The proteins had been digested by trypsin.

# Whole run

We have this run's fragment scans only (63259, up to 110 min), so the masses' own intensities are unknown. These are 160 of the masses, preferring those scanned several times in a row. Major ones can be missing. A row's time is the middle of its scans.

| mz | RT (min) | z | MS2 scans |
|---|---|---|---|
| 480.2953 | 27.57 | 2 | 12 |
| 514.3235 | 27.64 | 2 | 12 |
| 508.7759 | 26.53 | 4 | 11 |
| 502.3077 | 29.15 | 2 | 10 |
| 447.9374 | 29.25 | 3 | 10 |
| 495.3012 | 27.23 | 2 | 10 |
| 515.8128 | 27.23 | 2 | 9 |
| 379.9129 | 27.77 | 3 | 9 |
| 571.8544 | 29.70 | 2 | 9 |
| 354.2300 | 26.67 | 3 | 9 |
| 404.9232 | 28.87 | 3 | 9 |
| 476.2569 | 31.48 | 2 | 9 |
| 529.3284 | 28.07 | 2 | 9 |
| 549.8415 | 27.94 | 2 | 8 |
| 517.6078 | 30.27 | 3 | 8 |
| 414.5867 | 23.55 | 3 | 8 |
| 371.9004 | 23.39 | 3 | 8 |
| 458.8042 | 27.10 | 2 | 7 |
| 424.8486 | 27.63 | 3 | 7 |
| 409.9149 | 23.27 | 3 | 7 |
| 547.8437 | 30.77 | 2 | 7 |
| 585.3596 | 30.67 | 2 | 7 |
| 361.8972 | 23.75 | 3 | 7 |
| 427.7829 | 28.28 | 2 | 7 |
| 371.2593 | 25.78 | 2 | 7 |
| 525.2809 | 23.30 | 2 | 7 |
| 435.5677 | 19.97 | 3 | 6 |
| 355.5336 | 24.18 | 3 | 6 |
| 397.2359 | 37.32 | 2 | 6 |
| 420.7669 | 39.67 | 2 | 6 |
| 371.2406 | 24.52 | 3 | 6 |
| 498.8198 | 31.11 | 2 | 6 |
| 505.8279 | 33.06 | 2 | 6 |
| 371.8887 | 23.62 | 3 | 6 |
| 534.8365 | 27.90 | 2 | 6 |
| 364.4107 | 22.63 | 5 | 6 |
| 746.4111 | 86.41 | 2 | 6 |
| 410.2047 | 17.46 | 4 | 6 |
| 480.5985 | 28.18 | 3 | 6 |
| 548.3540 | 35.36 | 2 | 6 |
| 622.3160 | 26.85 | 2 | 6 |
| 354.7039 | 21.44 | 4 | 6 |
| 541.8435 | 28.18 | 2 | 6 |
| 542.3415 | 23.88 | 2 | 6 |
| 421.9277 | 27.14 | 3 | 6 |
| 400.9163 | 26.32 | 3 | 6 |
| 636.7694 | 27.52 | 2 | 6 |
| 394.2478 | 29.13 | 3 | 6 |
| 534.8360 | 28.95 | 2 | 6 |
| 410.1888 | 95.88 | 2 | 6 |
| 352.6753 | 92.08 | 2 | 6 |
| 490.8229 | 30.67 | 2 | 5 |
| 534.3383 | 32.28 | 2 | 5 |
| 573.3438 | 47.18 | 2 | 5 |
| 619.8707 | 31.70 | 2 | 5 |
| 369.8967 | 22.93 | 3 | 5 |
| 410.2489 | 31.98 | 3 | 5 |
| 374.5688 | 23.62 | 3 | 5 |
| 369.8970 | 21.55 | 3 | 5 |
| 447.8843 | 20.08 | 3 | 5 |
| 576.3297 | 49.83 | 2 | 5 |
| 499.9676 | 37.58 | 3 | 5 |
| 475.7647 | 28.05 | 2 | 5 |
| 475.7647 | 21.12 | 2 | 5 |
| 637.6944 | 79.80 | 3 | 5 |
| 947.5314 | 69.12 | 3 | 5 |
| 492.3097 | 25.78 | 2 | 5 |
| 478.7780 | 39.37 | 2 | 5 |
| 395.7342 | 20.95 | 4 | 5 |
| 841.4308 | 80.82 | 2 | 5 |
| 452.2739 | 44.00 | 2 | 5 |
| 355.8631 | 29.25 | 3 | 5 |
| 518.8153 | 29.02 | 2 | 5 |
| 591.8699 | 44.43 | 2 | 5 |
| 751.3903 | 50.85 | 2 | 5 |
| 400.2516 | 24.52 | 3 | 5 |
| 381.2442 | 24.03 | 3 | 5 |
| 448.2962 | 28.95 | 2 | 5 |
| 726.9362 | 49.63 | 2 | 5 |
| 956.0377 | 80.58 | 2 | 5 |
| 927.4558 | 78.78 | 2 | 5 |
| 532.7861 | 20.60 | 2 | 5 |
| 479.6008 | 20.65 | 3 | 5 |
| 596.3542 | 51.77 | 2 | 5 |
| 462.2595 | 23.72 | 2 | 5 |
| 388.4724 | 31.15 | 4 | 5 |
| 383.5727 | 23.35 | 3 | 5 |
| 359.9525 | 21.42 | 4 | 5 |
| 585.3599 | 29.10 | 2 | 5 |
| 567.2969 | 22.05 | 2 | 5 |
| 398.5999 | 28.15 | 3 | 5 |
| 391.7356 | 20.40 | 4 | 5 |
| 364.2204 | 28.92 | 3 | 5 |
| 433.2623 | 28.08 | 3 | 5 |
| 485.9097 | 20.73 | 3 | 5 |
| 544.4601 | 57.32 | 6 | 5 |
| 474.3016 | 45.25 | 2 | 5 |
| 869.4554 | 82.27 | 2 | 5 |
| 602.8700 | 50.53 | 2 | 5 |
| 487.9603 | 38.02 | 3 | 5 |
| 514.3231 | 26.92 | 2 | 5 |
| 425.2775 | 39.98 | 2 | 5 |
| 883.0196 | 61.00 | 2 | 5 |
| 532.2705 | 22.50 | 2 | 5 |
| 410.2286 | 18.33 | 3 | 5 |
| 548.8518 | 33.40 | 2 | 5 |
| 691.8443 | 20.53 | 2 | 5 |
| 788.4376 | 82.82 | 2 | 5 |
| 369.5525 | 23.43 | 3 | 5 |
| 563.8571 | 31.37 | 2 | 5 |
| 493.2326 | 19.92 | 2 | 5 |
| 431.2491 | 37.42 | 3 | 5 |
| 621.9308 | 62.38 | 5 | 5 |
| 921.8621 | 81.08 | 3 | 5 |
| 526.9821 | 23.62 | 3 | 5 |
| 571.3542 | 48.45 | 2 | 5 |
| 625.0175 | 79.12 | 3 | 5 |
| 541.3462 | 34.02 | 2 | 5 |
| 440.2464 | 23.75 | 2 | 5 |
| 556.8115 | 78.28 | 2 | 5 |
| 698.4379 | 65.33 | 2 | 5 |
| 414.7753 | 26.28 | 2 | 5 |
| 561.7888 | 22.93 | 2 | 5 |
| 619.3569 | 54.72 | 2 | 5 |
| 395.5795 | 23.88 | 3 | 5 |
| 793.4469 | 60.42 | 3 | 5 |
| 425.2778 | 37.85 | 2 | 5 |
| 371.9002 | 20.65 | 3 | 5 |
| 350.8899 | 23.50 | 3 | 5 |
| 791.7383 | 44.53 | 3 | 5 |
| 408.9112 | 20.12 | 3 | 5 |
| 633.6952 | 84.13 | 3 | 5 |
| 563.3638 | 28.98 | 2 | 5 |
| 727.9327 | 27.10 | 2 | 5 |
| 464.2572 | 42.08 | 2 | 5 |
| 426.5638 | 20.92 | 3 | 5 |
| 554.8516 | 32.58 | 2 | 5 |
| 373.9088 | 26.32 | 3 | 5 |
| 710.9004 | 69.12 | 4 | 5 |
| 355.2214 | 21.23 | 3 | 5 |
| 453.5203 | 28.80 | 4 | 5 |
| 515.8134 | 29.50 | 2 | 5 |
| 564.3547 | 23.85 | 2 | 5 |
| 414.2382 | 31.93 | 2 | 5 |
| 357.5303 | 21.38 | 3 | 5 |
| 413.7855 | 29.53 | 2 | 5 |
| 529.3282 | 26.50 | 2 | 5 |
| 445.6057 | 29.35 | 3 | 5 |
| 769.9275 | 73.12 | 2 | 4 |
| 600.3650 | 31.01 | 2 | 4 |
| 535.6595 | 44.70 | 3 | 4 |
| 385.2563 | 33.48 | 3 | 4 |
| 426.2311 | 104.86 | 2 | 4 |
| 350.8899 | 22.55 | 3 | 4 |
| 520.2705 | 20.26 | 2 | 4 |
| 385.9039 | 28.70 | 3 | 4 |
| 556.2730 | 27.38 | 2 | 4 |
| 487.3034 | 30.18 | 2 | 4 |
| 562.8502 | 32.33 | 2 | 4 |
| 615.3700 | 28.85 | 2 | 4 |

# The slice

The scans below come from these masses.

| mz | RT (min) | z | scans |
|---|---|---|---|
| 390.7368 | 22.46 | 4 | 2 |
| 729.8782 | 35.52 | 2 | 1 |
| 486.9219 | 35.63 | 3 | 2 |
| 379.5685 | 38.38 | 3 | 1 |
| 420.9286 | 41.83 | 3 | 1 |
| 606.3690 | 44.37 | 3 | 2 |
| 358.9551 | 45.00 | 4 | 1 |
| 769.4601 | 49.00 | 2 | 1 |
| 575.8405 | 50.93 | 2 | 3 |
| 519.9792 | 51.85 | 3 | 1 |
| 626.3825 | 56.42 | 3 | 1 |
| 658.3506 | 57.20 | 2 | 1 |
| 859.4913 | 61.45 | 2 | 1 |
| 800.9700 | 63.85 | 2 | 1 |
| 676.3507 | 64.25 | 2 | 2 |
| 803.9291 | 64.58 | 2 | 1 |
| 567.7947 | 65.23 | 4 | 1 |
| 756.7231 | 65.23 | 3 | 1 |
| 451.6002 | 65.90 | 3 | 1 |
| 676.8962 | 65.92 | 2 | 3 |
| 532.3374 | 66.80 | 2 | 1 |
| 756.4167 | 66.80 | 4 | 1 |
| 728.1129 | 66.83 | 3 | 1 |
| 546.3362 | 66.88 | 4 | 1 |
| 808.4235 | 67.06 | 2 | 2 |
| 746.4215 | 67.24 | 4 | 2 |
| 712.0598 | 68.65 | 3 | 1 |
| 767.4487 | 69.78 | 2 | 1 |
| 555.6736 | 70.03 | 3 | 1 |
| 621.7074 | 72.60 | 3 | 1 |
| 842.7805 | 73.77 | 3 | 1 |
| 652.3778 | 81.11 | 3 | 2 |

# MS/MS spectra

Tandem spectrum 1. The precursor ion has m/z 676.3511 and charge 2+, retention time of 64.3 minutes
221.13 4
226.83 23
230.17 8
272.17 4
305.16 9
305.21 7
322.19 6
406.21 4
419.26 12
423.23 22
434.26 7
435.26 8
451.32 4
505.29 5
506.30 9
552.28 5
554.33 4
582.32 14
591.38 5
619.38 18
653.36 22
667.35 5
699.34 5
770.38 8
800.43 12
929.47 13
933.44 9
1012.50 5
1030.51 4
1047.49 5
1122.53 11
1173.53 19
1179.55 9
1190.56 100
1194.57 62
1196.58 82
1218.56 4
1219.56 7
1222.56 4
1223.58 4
Likeliest peptide: [TMTpro]-NYAFETFR
Est. probability: 99%
Fragment annotation:
  305.16 y2-NH3
  305.21 whole tag
  322.19 y2
  406.21 y3-NH3
  419.26 b1
  423.23 y3
  552.28 y4
  554.33 a2
  582.32 b2
  653.36 b3
  667.35 precursor-H2O²⁺
  699.34 y5
  770.38 y6
  800.43 b4
  929.47 b5
  933.44 y7
  1012.50 b6-H2O
  1030.51 b6

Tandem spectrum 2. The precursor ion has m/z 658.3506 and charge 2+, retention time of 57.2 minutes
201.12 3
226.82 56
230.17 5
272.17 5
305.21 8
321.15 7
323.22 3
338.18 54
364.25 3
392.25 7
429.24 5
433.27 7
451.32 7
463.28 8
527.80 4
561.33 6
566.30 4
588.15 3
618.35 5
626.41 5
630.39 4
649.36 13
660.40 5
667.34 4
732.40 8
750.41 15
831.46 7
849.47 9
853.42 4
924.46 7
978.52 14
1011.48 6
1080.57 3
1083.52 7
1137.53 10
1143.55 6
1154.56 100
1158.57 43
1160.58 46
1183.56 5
Likeliest peptide: [TMTpro]-SAWTVEYR
Est. probability: 99%
Fragment annotation:
  305.21 whole tag
  321.15 y2-NH3
  338.18 y2
  364.25 a1
  392.25 b1
  463.28 b2
  566.30 y4
  649.36 b3
  667.34 y5
  732.40 b4-H2O
  750.41 b4
  831.46 b5-H2O
  849.47 b5
  853.42 y6
  924.46 y7
  978.52 b6

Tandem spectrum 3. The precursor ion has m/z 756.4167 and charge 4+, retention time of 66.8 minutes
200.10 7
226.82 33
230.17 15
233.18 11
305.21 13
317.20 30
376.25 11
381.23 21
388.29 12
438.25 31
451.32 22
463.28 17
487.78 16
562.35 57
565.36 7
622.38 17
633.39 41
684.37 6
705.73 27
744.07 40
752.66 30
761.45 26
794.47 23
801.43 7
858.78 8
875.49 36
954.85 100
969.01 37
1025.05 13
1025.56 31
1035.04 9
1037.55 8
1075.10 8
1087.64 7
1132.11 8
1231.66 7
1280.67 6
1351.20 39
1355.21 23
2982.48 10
Likeliest peptide: [TMTpro]-ASVAQNVILNETK[TMTpro]DDATGNK[TMTpro] and a sodium ion in place of a proton (+21.982 Da), position not fixed by the fragments
Est. probability: 90%
Fragment annotation:
  305.21 whole tag
  376.25 b1
  451.32 y1
  463.28 b2
  562.35 b3
  565.36 y2
  622.38 y3
  633.39 b4
  761.45 b5
  794.47 y5
  875.49 b6
  1025.05 y13²⁺
  1025.56 y13²⁺ M+1
  1087.64 b8

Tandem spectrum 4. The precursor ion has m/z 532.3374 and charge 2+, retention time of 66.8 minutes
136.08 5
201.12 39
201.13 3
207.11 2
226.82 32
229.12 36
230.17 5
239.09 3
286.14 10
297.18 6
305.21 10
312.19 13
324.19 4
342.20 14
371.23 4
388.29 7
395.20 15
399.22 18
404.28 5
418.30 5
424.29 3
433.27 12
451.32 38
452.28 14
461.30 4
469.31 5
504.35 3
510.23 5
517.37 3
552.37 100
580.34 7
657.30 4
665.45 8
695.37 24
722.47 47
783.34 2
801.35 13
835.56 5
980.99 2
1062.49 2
Likeliest peptide: DLLGITK[TMTpro]
Est. probability: 98%
Fragment annotation:
  201.12 a2
  229.12 b2
  305.21 whole tag
  324.19 b3-H2O
  342.20 b3
  371.23 a4
  399.22 b4
  451.32 y1
  552.37 y2
  665.45 y3
  722.47 y4
  835.56 y5

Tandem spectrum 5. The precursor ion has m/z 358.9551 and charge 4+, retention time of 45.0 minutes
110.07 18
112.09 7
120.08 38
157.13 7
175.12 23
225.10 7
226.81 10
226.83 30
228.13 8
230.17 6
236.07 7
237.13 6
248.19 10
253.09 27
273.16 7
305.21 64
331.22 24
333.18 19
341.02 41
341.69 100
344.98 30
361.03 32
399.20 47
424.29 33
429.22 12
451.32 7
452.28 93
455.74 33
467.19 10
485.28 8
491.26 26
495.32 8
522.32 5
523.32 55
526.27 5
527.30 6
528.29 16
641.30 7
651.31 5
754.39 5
Likeliest peptide: [TMTpro]-FAIDHVDRR
Est. probability: 99%
Fragment annotation:
  110.07 imm H
  112.09 imm R-NH3
  120.08 imm F
  175.12 y1
  225.10 int(DH-CO)
  228.13 y5³⁺
  237.13 int(HV)
  253.09 int(DH)
  273.16 y4²⁺
  305.21 whole tag
  331.22 y2
  333.18 y5-NH3²⁺
  341.69 y5²⁺
  399.20 y6²⁺
  424.29 a1
  429.22 y3-NH3
  452.28 b1
  455.74 y7²⁺
  467.19 int(DHVD)
  491.26 y8²⁺
  495.32 a2
  523.32 b2
  527.30 y4-H2O
  528.29 y4-NH3

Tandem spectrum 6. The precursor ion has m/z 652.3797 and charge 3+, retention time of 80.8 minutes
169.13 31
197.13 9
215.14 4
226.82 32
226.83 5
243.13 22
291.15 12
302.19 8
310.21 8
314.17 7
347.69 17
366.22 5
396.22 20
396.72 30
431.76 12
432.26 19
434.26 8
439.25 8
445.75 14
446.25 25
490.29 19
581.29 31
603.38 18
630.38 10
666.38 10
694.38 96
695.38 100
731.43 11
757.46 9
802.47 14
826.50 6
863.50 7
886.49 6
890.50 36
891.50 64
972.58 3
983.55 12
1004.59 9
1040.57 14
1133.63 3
Likeliest peptide: [TMTpro]-NALQALGPEGGEIILR
Est. probability: 90%
Fragment annotation:
  490.29 b2
  603.38 b3
  731.43 b4
  757.46 y7
  802.47 b5
  886.49 y8
  972.58 b7
  983.55 y9
  1040.57 y10

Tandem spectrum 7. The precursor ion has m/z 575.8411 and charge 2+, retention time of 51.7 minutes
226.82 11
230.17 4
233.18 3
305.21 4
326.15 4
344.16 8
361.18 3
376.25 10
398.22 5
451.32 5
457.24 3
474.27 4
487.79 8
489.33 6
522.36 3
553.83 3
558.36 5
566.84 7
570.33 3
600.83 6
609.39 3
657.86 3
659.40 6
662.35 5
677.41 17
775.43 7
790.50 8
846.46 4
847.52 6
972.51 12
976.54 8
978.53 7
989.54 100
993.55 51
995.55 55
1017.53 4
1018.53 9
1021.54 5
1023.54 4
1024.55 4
Likeliest peptide: [TMTpro]-ALSTLGER
Est. probability: 99%
Fragment annotation:
  305.21 whole tag
  344.16 y3-NH3
  361.18 y3
  376.25 b1
  457.24 y4-NH3
  474.27 y4
  489.33 b2
  558.36 b3-H2O
  566.84 precursor-H2O²⁺
  659.40 b4-H2O
  662.35 y6
  677.41 b4
  775.43 y7
  790.50 b5
  847.52 b6

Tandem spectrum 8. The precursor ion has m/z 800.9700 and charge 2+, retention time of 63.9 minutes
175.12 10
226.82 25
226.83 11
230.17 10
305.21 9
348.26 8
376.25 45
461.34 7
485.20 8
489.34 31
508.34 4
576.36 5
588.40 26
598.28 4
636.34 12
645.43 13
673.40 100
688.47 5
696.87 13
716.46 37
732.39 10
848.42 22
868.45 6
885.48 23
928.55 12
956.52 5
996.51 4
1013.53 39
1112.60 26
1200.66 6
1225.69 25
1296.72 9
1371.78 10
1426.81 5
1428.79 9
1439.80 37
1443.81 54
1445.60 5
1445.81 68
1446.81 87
Likeliest peptide: [TMTpro]-ALVGAPDGSQIIR
Est. probability: 99%
Fragment annotation:
  175.12 y1
  305.21 whole tag
  348.26 a1
  376.25 b1
  461.34 a2
  485.20 int(PDGSQ)
  489.34 b2
  588.40 b3
  598.28 int(PDGSQI)
  645.43 b4
  673.40 y6
  688.47 a5
  716.46 b5
  868.45 y8-NH3
  885.48 y8
  928.55 b7
  956.52 y9
  996.51 y10-NH3
  1013.53 y10
  1112.60 y11
  1200.66 b10
  1225.69 y12
  1296.72 b11-NH3
  1426.81 b12

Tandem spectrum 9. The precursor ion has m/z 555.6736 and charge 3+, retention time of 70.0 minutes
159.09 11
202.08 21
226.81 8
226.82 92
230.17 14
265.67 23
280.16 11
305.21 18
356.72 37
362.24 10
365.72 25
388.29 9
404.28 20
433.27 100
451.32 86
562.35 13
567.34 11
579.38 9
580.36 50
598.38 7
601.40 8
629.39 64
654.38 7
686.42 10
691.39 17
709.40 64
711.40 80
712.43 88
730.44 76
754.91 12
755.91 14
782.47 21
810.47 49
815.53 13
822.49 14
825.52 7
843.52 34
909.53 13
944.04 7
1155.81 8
Likeliest peptide: [TMTpro]-GAPVTLIEEK[TMTpro]
Est. probability: 99%
Fragment annotation:
  305.21 whole tag
  362.24 b1
  433.27 b2
  451.32 y1
  562.35 y2-H2O
  580.36 y2
  601.40 a4
  629.39 b4
  691.39 y3-H2O
  709.40 y3
  712.43 b5-H2O
  730.44 b5
  815.53 a6
  822.49 y4
  825.52 b6-H2O
  843.52 b6

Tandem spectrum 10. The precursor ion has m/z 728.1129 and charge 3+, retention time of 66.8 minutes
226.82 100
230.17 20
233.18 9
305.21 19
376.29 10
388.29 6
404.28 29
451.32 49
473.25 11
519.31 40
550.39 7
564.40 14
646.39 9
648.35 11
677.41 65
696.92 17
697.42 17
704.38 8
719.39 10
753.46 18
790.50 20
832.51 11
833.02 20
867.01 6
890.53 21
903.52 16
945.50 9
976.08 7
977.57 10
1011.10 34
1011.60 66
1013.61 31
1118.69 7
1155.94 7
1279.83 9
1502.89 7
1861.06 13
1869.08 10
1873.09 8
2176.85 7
Likeliest peptide: [TMTpro]-VN[Deamidated]EALAGK[TMTpro]LPEK[TMTpro]
Est. probability: 99%
Fragment annotation:
  305.21 whole tag
  376.29 a1
  404.28 b1
  451.32 y1
  519.31 b2
  648.35 b3
  677.41 y3
  696.92 b8²⁺
  697.42 b8²⁺ M+1
  719.39 b4
  753.46 b9²⁺
  790.50 y4
  832.51 y10²⁺
  833.02 y10²⁺ M+1
  903.52 b6
  1279.83 y6

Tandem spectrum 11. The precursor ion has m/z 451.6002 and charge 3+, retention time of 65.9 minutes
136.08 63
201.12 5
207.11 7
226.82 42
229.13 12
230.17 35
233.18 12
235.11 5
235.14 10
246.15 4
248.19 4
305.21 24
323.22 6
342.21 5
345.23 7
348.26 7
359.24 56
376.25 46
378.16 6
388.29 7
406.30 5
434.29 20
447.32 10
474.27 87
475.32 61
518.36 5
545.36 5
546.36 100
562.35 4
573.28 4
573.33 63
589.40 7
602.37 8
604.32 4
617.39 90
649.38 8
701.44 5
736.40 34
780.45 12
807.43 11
Likeliest peptide: [TMTpro]-AVAAYVDIAR
Est. probability: 99%
Fragment annotation:
  136.08 imm Y
  207.11 int(AY-CO)
  229.13 y2-NH3
  235.11 int(AY)
  246.15 y2
  305.21 whole tag
  342.21 y3-NH3
  348.26 a1
  359.24 y3
  376.25 b1
  378.16 int(YVD)
  447.32 a2
  474.27 y4
  475.32 b2
  518.36 a3
  546.36 b3
  573.33 y5
  589.40 a4
  617.39 b4
  736.40 y6
  780.45 b5
  807.43 y7

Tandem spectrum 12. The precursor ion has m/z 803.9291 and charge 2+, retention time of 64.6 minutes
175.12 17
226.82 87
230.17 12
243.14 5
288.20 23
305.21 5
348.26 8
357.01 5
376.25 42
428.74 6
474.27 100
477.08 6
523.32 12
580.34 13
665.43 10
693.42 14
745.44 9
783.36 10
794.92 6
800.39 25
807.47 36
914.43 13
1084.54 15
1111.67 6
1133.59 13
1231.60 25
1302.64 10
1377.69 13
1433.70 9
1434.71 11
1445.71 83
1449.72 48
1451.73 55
Likeliest peptide: [TMTpro]-AFGLNPNN[Deamidated]GELR
Est. probability: 99%
Fragment annotation:
  175.12 y1
  288.20 y2
  305.21 whole tag
  348.26 a1
  376.25 b1
  474.27 y4
  523.32 b2
  580.34 b3
  665.43 a4
  693.42 b4
  783.36 y7-NH3
  794.92 precursor-H2O²⁺
  800.39 y7
  807.47 b5
  914.43 y8
  1084.54 y10
  1133.59 b8
  1231.60 y11

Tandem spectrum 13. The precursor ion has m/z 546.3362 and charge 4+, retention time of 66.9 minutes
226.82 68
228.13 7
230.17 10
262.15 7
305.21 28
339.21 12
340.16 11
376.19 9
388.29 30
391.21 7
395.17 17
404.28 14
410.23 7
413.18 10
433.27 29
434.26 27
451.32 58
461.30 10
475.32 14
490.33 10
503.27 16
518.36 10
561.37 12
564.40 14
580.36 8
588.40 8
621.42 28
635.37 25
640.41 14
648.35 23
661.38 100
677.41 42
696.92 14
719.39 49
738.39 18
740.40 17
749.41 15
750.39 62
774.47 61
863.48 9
Same neutral mass as scan 10, in a different charge state and at about the same time. Recurring here: scan 10's b1, b3, b4, b8²⁺, y1 and y3.
Likeliest peptide: [TMTpro]-VN[Deamidated]EALAGK[TMTpro]LPEK[TMTpro]
Est. probability: 95%
Fragment annotation:
  305.21 whole tag
  339.21 y3²⁺
  404.28 b1
  451.32 y1
  561.37 int(AGK[TMTpro])
  580.36 y2
  640.41 y6²⁺
  648.35 b3
  677.41 y3
  696.92 b8²⁺
  719.39 b4

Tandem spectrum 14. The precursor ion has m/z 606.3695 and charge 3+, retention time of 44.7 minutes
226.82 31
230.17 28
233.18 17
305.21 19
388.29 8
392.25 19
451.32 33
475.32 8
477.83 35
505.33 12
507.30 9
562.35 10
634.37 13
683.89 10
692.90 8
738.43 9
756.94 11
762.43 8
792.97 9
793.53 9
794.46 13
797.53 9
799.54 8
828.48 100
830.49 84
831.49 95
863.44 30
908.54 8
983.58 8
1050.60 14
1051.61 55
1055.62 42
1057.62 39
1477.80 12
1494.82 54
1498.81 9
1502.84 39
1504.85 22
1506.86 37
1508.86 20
Likeliest peptide: [TMTpro]-SLENDAK[TMTpro]K[TMTpro]
Est. probability: 99%
Fragment annotation:
  305.21 whole tag
  392.25 b1
  451.32 y1
  477.83 y3²⁺
  505.33 b2
  634.37 b3
  683.89 b7²⁺
  863.44 b5

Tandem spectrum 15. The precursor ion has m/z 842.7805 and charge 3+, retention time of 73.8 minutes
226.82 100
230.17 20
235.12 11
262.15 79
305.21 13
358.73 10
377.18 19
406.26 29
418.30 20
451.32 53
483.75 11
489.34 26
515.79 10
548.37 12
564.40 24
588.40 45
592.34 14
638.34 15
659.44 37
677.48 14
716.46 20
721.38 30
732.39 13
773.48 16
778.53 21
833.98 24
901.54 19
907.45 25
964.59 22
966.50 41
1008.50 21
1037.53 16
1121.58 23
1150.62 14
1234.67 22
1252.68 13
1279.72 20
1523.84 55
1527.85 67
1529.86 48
Likeliest peptide: [TMTpro]-IAVAGGQENMTLAPHLLEN[Deamidated]SR
Est. probability: 99%
Fragment annotation:
  262.15 y2
  305.21 whole tag
  377.18 y3
  418.30 b1
  483.75 y8²⁺
  489.34 b2
  588.40 b3
  659.44 b4
  716.46 b5
  732.39 y6
  773.48 b6
  901.54 b7
  966.50 y8
  1037.53 y9
  1150.62 y10

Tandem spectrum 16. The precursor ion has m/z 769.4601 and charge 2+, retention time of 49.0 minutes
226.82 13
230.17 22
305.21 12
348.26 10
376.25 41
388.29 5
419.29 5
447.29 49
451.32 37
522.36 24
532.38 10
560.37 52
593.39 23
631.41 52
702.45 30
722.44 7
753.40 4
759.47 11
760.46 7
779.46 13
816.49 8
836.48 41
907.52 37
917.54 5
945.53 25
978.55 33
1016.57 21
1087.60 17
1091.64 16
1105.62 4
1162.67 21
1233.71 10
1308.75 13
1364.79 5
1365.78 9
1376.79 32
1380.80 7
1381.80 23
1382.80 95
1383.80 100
Likeliest peptide: [TMTpro]-AALAAGGEAAK[TMTpro]
Est. probability: 99%
Fragment annotation:
  305.21 whole tag
  348.26 a1
  376.25 b1
  419.29 a2
  447.29 b2
  451.32 y1
  522.36 y2
  532.38 a3
  560.37 b3
  593.39 y3
  631.41 b4
  702.45 b5
  722.44 y4
  759.47 b6
  760.46 precursor-H2O²⁺
  779.46 y5
  816.49 b7
  836.48 y6
  907.52 y7
  917.54 a8
  945.53 b8
  978.55 y8
  1016.57 b9
  1087.60 b10
  1091.64 y9
  1162.67 y10

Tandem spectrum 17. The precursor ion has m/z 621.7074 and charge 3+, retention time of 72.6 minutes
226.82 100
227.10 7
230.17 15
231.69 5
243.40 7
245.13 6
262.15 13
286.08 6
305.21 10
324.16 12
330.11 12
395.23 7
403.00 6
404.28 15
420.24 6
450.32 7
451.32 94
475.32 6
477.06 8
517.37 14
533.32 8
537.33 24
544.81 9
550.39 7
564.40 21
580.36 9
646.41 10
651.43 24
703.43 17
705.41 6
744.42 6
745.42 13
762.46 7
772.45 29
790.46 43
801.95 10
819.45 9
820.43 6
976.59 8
Likeliest peptide: [TMTpro]-VLEGSPPEVSLK[TMTpro]
Est. probability: 99%
Fragment annotation:
  227.10 int(PE)
  305.21 whole tag
  324.16 int(PPE)
  404.28 b1
  451.32 y1
  517.37 b2
  537.33 y7²⁺
  564.40 y2
  646.41 b3
  651.43 y3
  703.43 b4
  762.46 a5
  772.45 b5-H2O
  790.46 b5

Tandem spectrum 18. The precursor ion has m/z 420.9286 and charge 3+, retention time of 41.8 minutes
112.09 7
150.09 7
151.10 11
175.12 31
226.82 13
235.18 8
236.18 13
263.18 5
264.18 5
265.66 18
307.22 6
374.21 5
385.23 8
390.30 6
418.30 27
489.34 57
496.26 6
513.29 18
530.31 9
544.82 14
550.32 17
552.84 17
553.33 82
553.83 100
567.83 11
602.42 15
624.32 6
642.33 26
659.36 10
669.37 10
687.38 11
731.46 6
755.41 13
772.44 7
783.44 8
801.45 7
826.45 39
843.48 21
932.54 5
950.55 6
Likeliest peptide: [TMTpro]-IAIEQARR
Est. probability: 99%
Fragment annotation:
  112.09 imm R-NH3
  175.12 y1
  265.66 y4²⁺
  385.23 y3-NH3
  390.30 a1
  418.30 b1
  489.34 b2
  513.29 y4-NH3
  530.31 y4
  602.42 b3
  642.33 y5-NH3
  659.36 y5
  731.46 b4
  755.41 y6-NH3
  772.44 y6
  826.45 y7-NH3
  843.48 y7

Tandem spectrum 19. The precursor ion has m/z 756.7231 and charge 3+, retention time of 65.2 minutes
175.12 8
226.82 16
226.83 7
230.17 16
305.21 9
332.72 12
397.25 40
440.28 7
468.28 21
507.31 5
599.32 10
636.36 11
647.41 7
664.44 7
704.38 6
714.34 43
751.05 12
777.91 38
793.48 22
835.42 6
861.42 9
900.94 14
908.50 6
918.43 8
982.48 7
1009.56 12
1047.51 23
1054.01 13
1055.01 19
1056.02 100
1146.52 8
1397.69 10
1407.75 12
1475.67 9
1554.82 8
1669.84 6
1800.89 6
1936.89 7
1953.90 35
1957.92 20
Likeliest peptide: [TMTpro]-YMDFGNNLTDEGK[TMTpro]R
Est. probability: 99%
Fragment annotation:
  175.12 y1
  305.21 whole tag
  332.72 y3²⁺
  397.25 y4²⁺
  440.28 a1
  468.28 b1
  599.32 b2
  647.41 y3-NH3
  664.44 y3
  704.38 y10²⁺
  714.34 b3
  751.05 precursor-NH3³⁺
  777.91 y11²⁺
  793.48 y4
  835.42 y12²⁺
  861.42 b4
  900.94 y13²⁺
  908.50 y5
  918.43 b5
  1009.56 y6
  1146.52 b7
  1407.75 y10
  1475.67 b10
  1554.82 y11
  1669.84 y12
  1800.89 y13

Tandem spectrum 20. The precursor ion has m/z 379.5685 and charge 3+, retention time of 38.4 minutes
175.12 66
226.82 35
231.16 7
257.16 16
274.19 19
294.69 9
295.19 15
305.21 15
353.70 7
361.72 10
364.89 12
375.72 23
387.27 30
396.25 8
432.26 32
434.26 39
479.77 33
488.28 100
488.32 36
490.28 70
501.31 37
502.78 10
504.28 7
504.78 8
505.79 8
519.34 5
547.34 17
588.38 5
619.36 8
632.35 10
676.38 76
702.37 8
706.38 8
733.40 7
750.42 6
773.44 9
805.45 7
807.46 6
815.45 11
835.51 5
Likeliest peptide: [TMTpro]-RGMTIVR
Est. probability: 99%
Fragment annotation:
  175.12 y1
  231.16 b1²⁺
  257.16 y2-NH3
  274.19 y2
  305.21 whole tag
  375.72 b4²⁺
  387.27 y3
  432.26 b5²⁺
  488.32 y4
  501.31 b2-NH3
  619.36 y5
  632.35 b3-NH3
  676.38 y6
  733.40 b4-NH3
  750.42 b4

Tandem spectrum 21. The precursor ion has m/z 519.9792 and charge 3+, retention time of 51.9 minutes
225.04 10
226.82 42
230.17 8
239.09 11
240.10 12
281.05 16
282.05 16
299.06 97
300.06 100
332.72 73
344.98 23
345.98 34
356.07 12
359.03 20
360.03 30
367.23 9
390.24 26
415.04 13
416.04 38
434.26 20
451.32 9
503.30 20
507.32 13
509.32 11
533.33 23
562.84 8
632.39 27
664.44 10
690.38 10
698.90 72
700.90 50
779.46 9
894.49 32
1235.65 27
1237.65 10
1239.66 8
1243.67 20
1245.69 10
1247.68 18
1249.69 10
Likeliest peptide: [TMTpro]-EVVFN[Deamidated]GK[TMTpro]R
Est. probability: 98%
Fragment annotation:
  332.72 y3²⁺
  390.24 y4²⁺
  434.26 b1
  533.33 b2
  562.84 y7²⁺
  632.39 b3
  664.44 y3
  779.46 b4
  894.49 b5

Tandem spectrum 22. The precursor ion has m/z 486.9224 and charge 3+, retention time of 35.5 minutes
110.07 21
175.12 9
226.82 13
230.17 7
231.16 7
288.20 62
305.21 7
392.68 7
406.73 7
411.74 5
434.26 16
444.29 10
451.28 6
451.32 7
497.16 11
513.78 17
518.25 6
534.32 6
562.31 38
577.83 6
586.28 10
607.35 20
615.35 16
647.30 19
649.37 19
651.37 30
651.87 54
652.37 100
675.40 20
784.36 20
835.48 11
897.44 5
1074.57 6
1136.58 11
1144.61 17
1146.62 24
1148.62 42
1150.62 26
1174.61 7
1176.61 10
Likeliest peptide: [TMTpro]-EQIHEDDIR
Est. probability: 99%
Fragment annotation:
  110.07 imm H
  175.12 y1
  288.20 y2
  305.21 whole tag
  392.68 y6²⁺
  406.73 b4²⁺
  434.26 b1
  497.16 int(HEDD)
  518.25 y4
  534.32 a2
  562.31 b2
  586.28 b7²⁺
  647.30 y5
  675.40 b3
  784.36 y6
  897.44 y7

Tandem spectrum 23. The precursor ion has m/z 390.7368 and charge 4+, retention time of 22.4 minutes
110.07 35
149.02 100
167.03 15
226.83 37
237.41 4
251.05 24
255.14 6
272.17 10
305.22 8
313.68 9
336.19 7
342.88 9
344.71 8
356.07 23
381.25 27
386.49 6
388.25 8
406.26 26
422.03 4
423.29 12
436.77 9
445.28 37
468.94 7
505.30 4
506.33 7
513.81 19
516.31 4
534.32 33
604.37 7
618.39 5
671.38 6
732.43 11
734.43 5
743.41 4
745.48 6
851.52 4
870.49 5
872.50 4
Likeliest peptide: [TMTpro]-TQHQGK[TMTpro]PR
Est. probability: 99%
Fragment annotation:
  110.07 imm H
  255.14 y2-NH3
  272.17 y2
  305.22 whole tag
  336.19 b3²⁺
  342.88 y6³⁺
  381.25 y4²⁺
  386.49 precursor-NH3⁴⁺
  406.26 b1
  436.77 y5-NH3²⁺
  445.28 y5²⁺
  505.30 y6-NH3²⁺
  506.33 a2
  513.81 y6²⁺
  516.31 b2-H2O
  534.32 b2
  618.39 int(QGK[TMTpro])
  671.38 b3

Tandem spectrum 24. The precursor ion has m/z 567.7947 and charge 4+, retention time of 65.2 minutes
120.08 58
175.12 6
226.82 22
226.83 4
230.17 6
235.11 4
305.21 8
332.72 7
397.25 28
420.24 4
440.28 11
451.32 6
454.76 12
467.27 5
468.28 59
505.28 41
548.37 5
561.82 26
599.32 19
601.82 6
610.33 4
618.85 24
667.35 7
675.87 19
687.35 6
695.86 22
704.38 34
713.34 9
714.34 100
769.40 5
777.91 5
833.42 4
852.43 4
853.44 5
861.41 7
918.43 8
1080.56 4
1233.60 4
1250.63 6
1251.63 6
Same neutral mass as scan 19, at another charge and at about the same time. The peaks in common include that scan's b3, b4, b5, y1, y3²⁺, y4²⁺, y10²⁺ and y11²⁺.
Likeliest peptide: [TMTpro]-YMDFGNNLTDEGK[TMTpro]R
Est. probability: 99%
Fragment annotation:
  120.08 imm F
  175.12 y1
  305.21 whole tag
  332.72 y3²⁺
  397.25 y4²⁺
  440.28 a1
  454.76 y5²⁺
  468.28 b1
  505.28 y6²⁺
  561.82 y7²⁺
  599.32 b2
  610.33 y8-NH3²⁺
  618.85 y8²⁺
  667.35 y9-NH3²⁺
  675.87 y9²⁺
  695.86 y10-NH3²⁺
  704.38 y10²⁺
  714.34 b3
  769.40 y11-NH3²⁺
  777.91 y11²⁺
  833.42 a4
  861.41 b4
  918.43 b5

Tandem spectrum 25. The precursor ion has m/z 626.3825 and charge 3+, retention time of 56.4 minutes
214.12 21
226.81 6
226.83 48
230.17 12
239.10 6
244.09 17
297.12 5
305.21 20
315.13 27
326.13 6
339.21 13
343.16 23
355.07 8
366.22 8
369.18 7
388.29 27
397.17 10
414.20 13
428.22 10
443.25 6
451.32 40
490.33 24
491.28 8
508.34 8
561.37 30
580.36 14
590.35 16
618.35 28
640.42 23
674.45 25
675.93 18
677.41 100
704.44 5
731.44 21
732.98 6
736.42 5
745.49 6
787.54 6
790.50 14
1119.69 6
Relative to scan 13, the neutral mass is about 305.19 Da lighter. The peaks in common include that scan's y1, y2, y3, y3²⁺ and y6²⁺. Moved by the same mass: that scan's b3 to 343.16, b4 to 414.20.
Likeliest peptide: VNEALAGK[TMTpro]LPEK[TMTpro]
Est. probability: 99%
Fragment annotation:
  214.12 b2
  244.09 int(NE)
  297.12 int(NEA-H2O)
  305.21 whole tag
  315.13 int(NEA)
  326.13 b3-NH3
  339.21 y3²⁺
  343.16 b3
  397.17 b4-NH3
  414.20 b4
  428.22 int(NEAL)
  451.32 y1
  490.33 int(GK[TMTpro])
  561.37 int(AGK[TMTpro])
  580.36 y2
  640.42 y6²⁺
  674.45 int(LAGK[TMTpro])
  675.93 y7²⁺
  677.41 y3
  790.50 y4

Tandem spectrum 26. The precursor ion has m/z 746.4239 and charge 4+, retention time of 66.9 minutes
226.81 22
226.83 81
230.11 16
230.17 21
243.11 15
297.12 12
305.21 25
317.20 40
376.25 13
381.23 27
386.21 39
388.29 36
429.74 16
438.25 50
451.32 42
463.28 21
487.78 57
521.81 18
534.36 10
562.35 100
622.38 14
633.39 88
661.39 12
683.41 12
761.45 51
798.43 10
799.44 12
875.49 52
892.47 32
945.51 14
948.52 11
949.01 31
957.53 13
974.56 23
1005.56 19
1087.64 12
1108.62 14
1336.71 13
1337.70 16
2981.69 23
Likeliest peptide: [TMTpro]-ASVAQNVILNETK[TMTpro]D[Dehydrated]DATGNK[TMTpro]
Est. probability: 30%
Other candidates: [TMTpro]-ASVAQNVILNET[Dehydrated]K[TMTpro]DDATGNK[TMTpro] (confidence 20%); [TMTpro]-ASVAQNVILNETK[TMTpro]DD[Dehydrated]ATGNK[TMTpro] (confidence 15%); [TMTpro]-ASVAQNVILNE[Dehydrated]TK[TMTpro]DDATGNK[TMTpro] (confidence 10%)
Fragment annotation (top candidate):
  230.11 int(ATG)
  243.11 int(QN)
  305.21 whole tag
  376.25 b1
  451.32 y1
  463.28 b2
  534.36 a3
  562.35 b3
  622.38 y3
  633.39 b4
  761.45 b5
  875.49 b6
  892.47 y6-NH3
  948.52 y12²⁺
  957.53 b7-NH3
  974.56 b7
  1087.64 b8

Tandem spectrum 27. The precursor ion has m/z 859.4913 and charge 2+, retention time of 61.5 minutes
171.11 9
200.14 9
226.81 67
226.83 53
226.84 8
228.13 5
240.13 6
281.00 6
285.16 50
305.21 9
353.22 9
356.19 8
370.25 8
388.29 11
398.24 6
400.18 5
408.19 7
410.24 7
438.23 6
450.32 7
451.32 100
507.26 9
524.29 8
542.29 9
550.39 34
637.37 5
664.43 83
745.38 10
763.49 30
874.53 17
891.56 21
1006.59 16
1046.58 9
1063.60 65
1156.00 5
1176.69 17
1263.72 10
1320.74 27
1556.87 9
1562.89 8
Likeliest peptide: VANLGSLGDQVNVK[TMTpro]
Est. probability: 99%
Fragment annotation:
  171.11 b2
  200.14 int(NL-CO)
  228.13 int(NL)
  285.16 b3
  305.21 whole tag
  356.19 int(ANLG)
  370.25 a4
  398.24 b4
  400.18 int(GDQV)
  438.23 b5-NH3
  451.32 y1
  524.29 b6-H2O
  542.29 b6
  550.39 y2
  637.37 b7-H2O
  664.43 y3
  763.49 y4
  874.53 y5-NH3
  891.56 y5
  1006.59 y6
  1046.58 y7-NH3
  1063.60 y7
  1176.69 y8
  1263.72 y9
  1320.74 y10

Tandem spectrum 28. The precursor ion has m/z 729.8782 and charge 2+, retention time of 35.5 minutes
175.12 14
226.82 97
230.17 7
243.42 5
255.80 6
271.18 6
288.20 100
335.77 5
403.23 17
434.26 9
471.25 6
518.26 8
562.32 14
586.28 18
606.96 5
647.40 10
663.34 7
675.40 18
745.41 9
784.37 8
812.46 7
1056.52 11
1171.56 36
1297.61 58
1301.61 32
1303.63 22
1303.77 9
The same neutral mass as scan 22, in a different charge state and at about the same time. The peaks in common include that scan's b1, b2, b3, b7²⁺, y1, y2, y4 and y6.
Likeliest peptide: [TMTpro]-EQIHEDDIR
Est. probability: 99%
Fragment annotation:
  175.12 y1
  271.18 y2-NH3
  288.20 y2
  403.23 y3
  434.26 b1
  471.25 b5²⁺
  518.26 y4
  562.32 b2
  586.28 b7²⁺
  647.40 a3
  675.40 b3
  784.37 y6
  812.46 b4
  1056.52 b6
  1171.56 b7

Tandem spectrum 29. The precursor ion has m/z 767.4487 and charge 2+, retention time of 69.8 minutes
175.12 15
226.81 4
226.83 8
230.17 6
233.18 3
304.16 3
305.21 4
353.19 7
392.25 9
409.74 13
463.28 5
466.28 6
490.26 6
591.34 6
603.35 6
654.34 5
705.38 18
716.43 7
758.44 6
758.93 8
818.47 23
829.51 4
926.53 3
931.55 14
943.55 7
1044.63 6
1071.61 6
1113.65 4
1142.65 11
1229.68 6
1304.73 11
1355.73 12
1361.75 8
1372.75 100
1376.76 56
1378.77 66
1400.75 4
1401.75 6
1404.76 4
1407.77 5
Likeliest peptide: [TMTpro]-SAQNLILSVER
Est. probability: 99%
Fragment annotation:
  175.12 y1
  304.16 y2
  305.21 whole tag
  392.25 b1
  463.28 b2
  490.26 y4
  591.34 b3
  603.35 y5
  705.38 b4
  716.43 y6
  758.44 precursor-H2O²⁺
  758.93 precursor-NH3²⁺
  818.47 b5
  829.51 y7
  926.53 y8-NH3
  931.55 b6
  943.55 y8
  1044.63 b7
  1071.61 y9
  1113.65 b8-H2O
  1142.65 y10

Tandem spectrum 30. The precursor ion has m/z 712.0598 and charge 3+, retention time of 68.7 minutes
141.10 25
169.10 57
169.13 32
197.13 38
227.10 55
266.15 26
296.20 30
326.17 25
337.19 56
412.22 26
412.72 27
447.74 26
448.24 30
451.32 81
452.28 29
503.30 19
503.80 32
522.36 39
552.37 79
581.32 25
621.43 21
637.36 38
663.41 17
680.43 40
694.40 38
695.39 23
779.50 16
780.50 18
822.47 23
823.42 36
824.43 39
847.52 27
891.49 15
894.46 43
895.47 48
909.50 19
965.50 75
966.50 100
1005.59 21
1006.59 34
Likeliest peptide: [TMTpro]-EFLQSYQSPEVAK[TMTpro]
Est. probability: 99%
Fragment annotation:
  451.32 y1
  522.36 y2
  581.32 b2
  621.43 y3
  822.47 b4
  847.52 y5
  891.49 b5-H2O
  909.50 b5
Probable co-eluting peptide: [TMTpro]-FGQGEAAPVVAPAPAPAPEVQTK[TMTpro] (4+, m/z 710.90): y2 552.37, b3 637.36, y3 680.43, y4 779.50, b5 823.42, b6 894.46, b7 965.50, y6 1005.59

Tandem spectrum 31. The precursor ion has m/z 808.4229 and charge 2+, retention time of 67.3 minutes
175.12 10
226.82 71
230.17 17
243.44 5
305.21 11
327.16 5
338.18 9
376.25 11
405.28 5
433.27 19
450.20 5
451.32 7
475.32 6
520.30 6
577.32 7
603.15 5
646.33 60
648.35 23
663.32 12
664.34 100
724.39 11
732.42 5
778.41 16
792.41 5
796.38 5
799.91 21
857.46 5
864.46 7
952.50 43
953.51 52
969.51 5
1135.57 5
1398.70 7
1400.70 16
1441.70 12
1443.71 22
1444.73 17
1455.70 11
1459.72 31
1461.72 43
Likeliest peptide: unknown

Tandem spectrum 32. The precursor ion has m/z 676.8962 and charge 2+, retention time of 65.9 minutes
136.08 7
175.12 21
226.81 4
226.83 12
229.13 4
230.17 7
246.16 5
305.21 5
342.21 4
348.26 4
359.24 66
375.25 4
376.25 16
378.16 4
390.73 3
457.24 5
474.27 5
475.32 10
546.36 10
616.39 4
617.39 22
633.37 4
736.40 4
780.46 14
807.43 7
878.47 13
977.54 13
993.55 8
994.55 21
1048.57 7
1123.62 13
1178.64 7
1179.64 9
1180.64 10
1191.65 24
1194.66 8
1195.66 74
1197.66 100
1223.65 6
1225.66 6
The same neutral mass as scan 11, at another charge and at about the same time. The peaks in common include that scan's b3, b4, b5, y2, y3, y4, y6 and y7.
Likeliest peptide: [TMTpro]-AVAAYVDIAR
Est. probability: 99%
Fragment annotation:
  136.08 imm Y
  175.12 y1
  229.13 y2-NH3
  246.16 y2
  305.21 whole tag
  342.21 y3-NH3
  348.26 a1
  359.24 y3
  376.25 b1
  378.16 int(YVD)
  457.24 y4-NH3
  474.27 y4
  475.32 b2
  546.36 b3
  617.39 b4
  736.40 y6
  780.46 b5
  807.43 y7
  878.47 y8
  977.54 y9
  994.55 b7

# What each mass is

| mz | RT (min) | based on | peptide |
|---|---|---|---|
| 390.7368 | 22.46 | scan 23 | [TMTpro]-TQHQGK[TMTpro]PR |
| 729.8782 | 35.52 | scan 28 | [TMTpro]-EQIHEDDIR |
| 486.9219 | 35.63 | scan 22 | [TMTpro]-EQIHEDDIR |
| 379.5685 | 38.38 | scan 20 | [TMTpro]-RGMTIVR |
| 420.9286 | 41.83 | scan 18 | [TMTpro]-IAIEQARR |
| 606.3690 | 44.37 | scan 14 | [TMTpro]-SLENDAK[TMTpro]K[TMTpro] |
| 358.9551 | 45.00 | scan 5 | [TMTpro]-FAIDHVDRR |
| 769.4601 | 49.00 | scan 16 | [TMTpro]-AALAAGGEAAK[TMTpro] |
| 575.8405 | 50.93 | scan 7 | [TMTpro]-ALSTLGER |
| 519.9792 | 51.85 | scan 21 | [TMTpro]-EVVFN[Deamidated]GK[TMTpro]R |
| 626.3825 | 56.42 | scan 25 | VNEALAGK[TMTpro]LPEK[TMTpro] |
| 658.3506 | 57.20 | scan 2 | [TMTpro]-SAWTVEYR |
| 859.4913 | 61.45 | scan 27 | VANLGSLGDQVNVK[TMTpro] |
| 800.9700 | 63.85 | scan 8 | [TMTpro]-ALVGAPDGSQIIR |
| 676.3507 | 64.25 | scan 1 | [TMTpro]-NYAFETFR |
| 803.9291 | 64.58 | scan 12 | [TMTpro]-AFGLNPNN[Deamidated]GELR |
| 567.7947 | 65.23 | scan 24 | [TMTpro]-YMDFGNNLTDEGK[TMTpro]R |
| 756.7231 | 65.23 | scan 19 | [TMTpro]-YMDFGNNLTDEGK[TMTpro]R |
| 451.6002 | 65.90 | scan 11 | [TMTpro]-AVAAYVDIAR |
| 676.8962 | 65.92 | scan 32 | [TMTpro]-AVAAYVDIAR |
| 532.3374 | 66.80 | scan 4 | DLLGITK[TMTpro] |
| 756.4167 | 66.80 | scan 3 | [TMTpro]-ASVAQNVILNETK[TMTpro]DDATGNK[TMTpro] plus a sodium ion in place of a proton (+21.982 Da), site not determined |
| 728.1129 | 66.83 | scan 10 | [TMTpro]-VN[Deamidated]EALAGK[TMTpro]LPEK[TMTpro] |
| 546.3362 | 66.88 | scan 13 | [TMTpro]-VN[Deamidated]EALAGK[TMTpro]LPEK[TMTpro] |
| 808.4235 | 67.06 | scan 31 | unknown |
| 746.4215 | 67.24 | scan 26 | [TMTpro]-ASVAQNVILNETK[TMTpro]D[Dehydrated]DATGNK[TMTpro] (only a guess) |
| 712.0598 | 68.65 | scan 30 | [TMTpro]-EFLQSYQSPEVAK[TMTpro] |
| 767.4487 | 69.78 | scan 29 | [TMTpro]-SAQNLILSVER |
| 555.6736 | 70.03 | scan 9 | [TMTpro]-GAPVTLIEEK[TMTpro] |
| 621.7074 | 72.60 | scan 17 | [TMTpro]-VLEGSPPEVSLK[TMTpro] |
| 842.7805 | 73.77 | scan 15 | [TMTpro]-IAVAGGQENMTLAPHLLEN[Deamidated]SR |
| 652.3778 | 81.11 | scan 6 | [TMTpro]-NALQALGPEGGEIILR |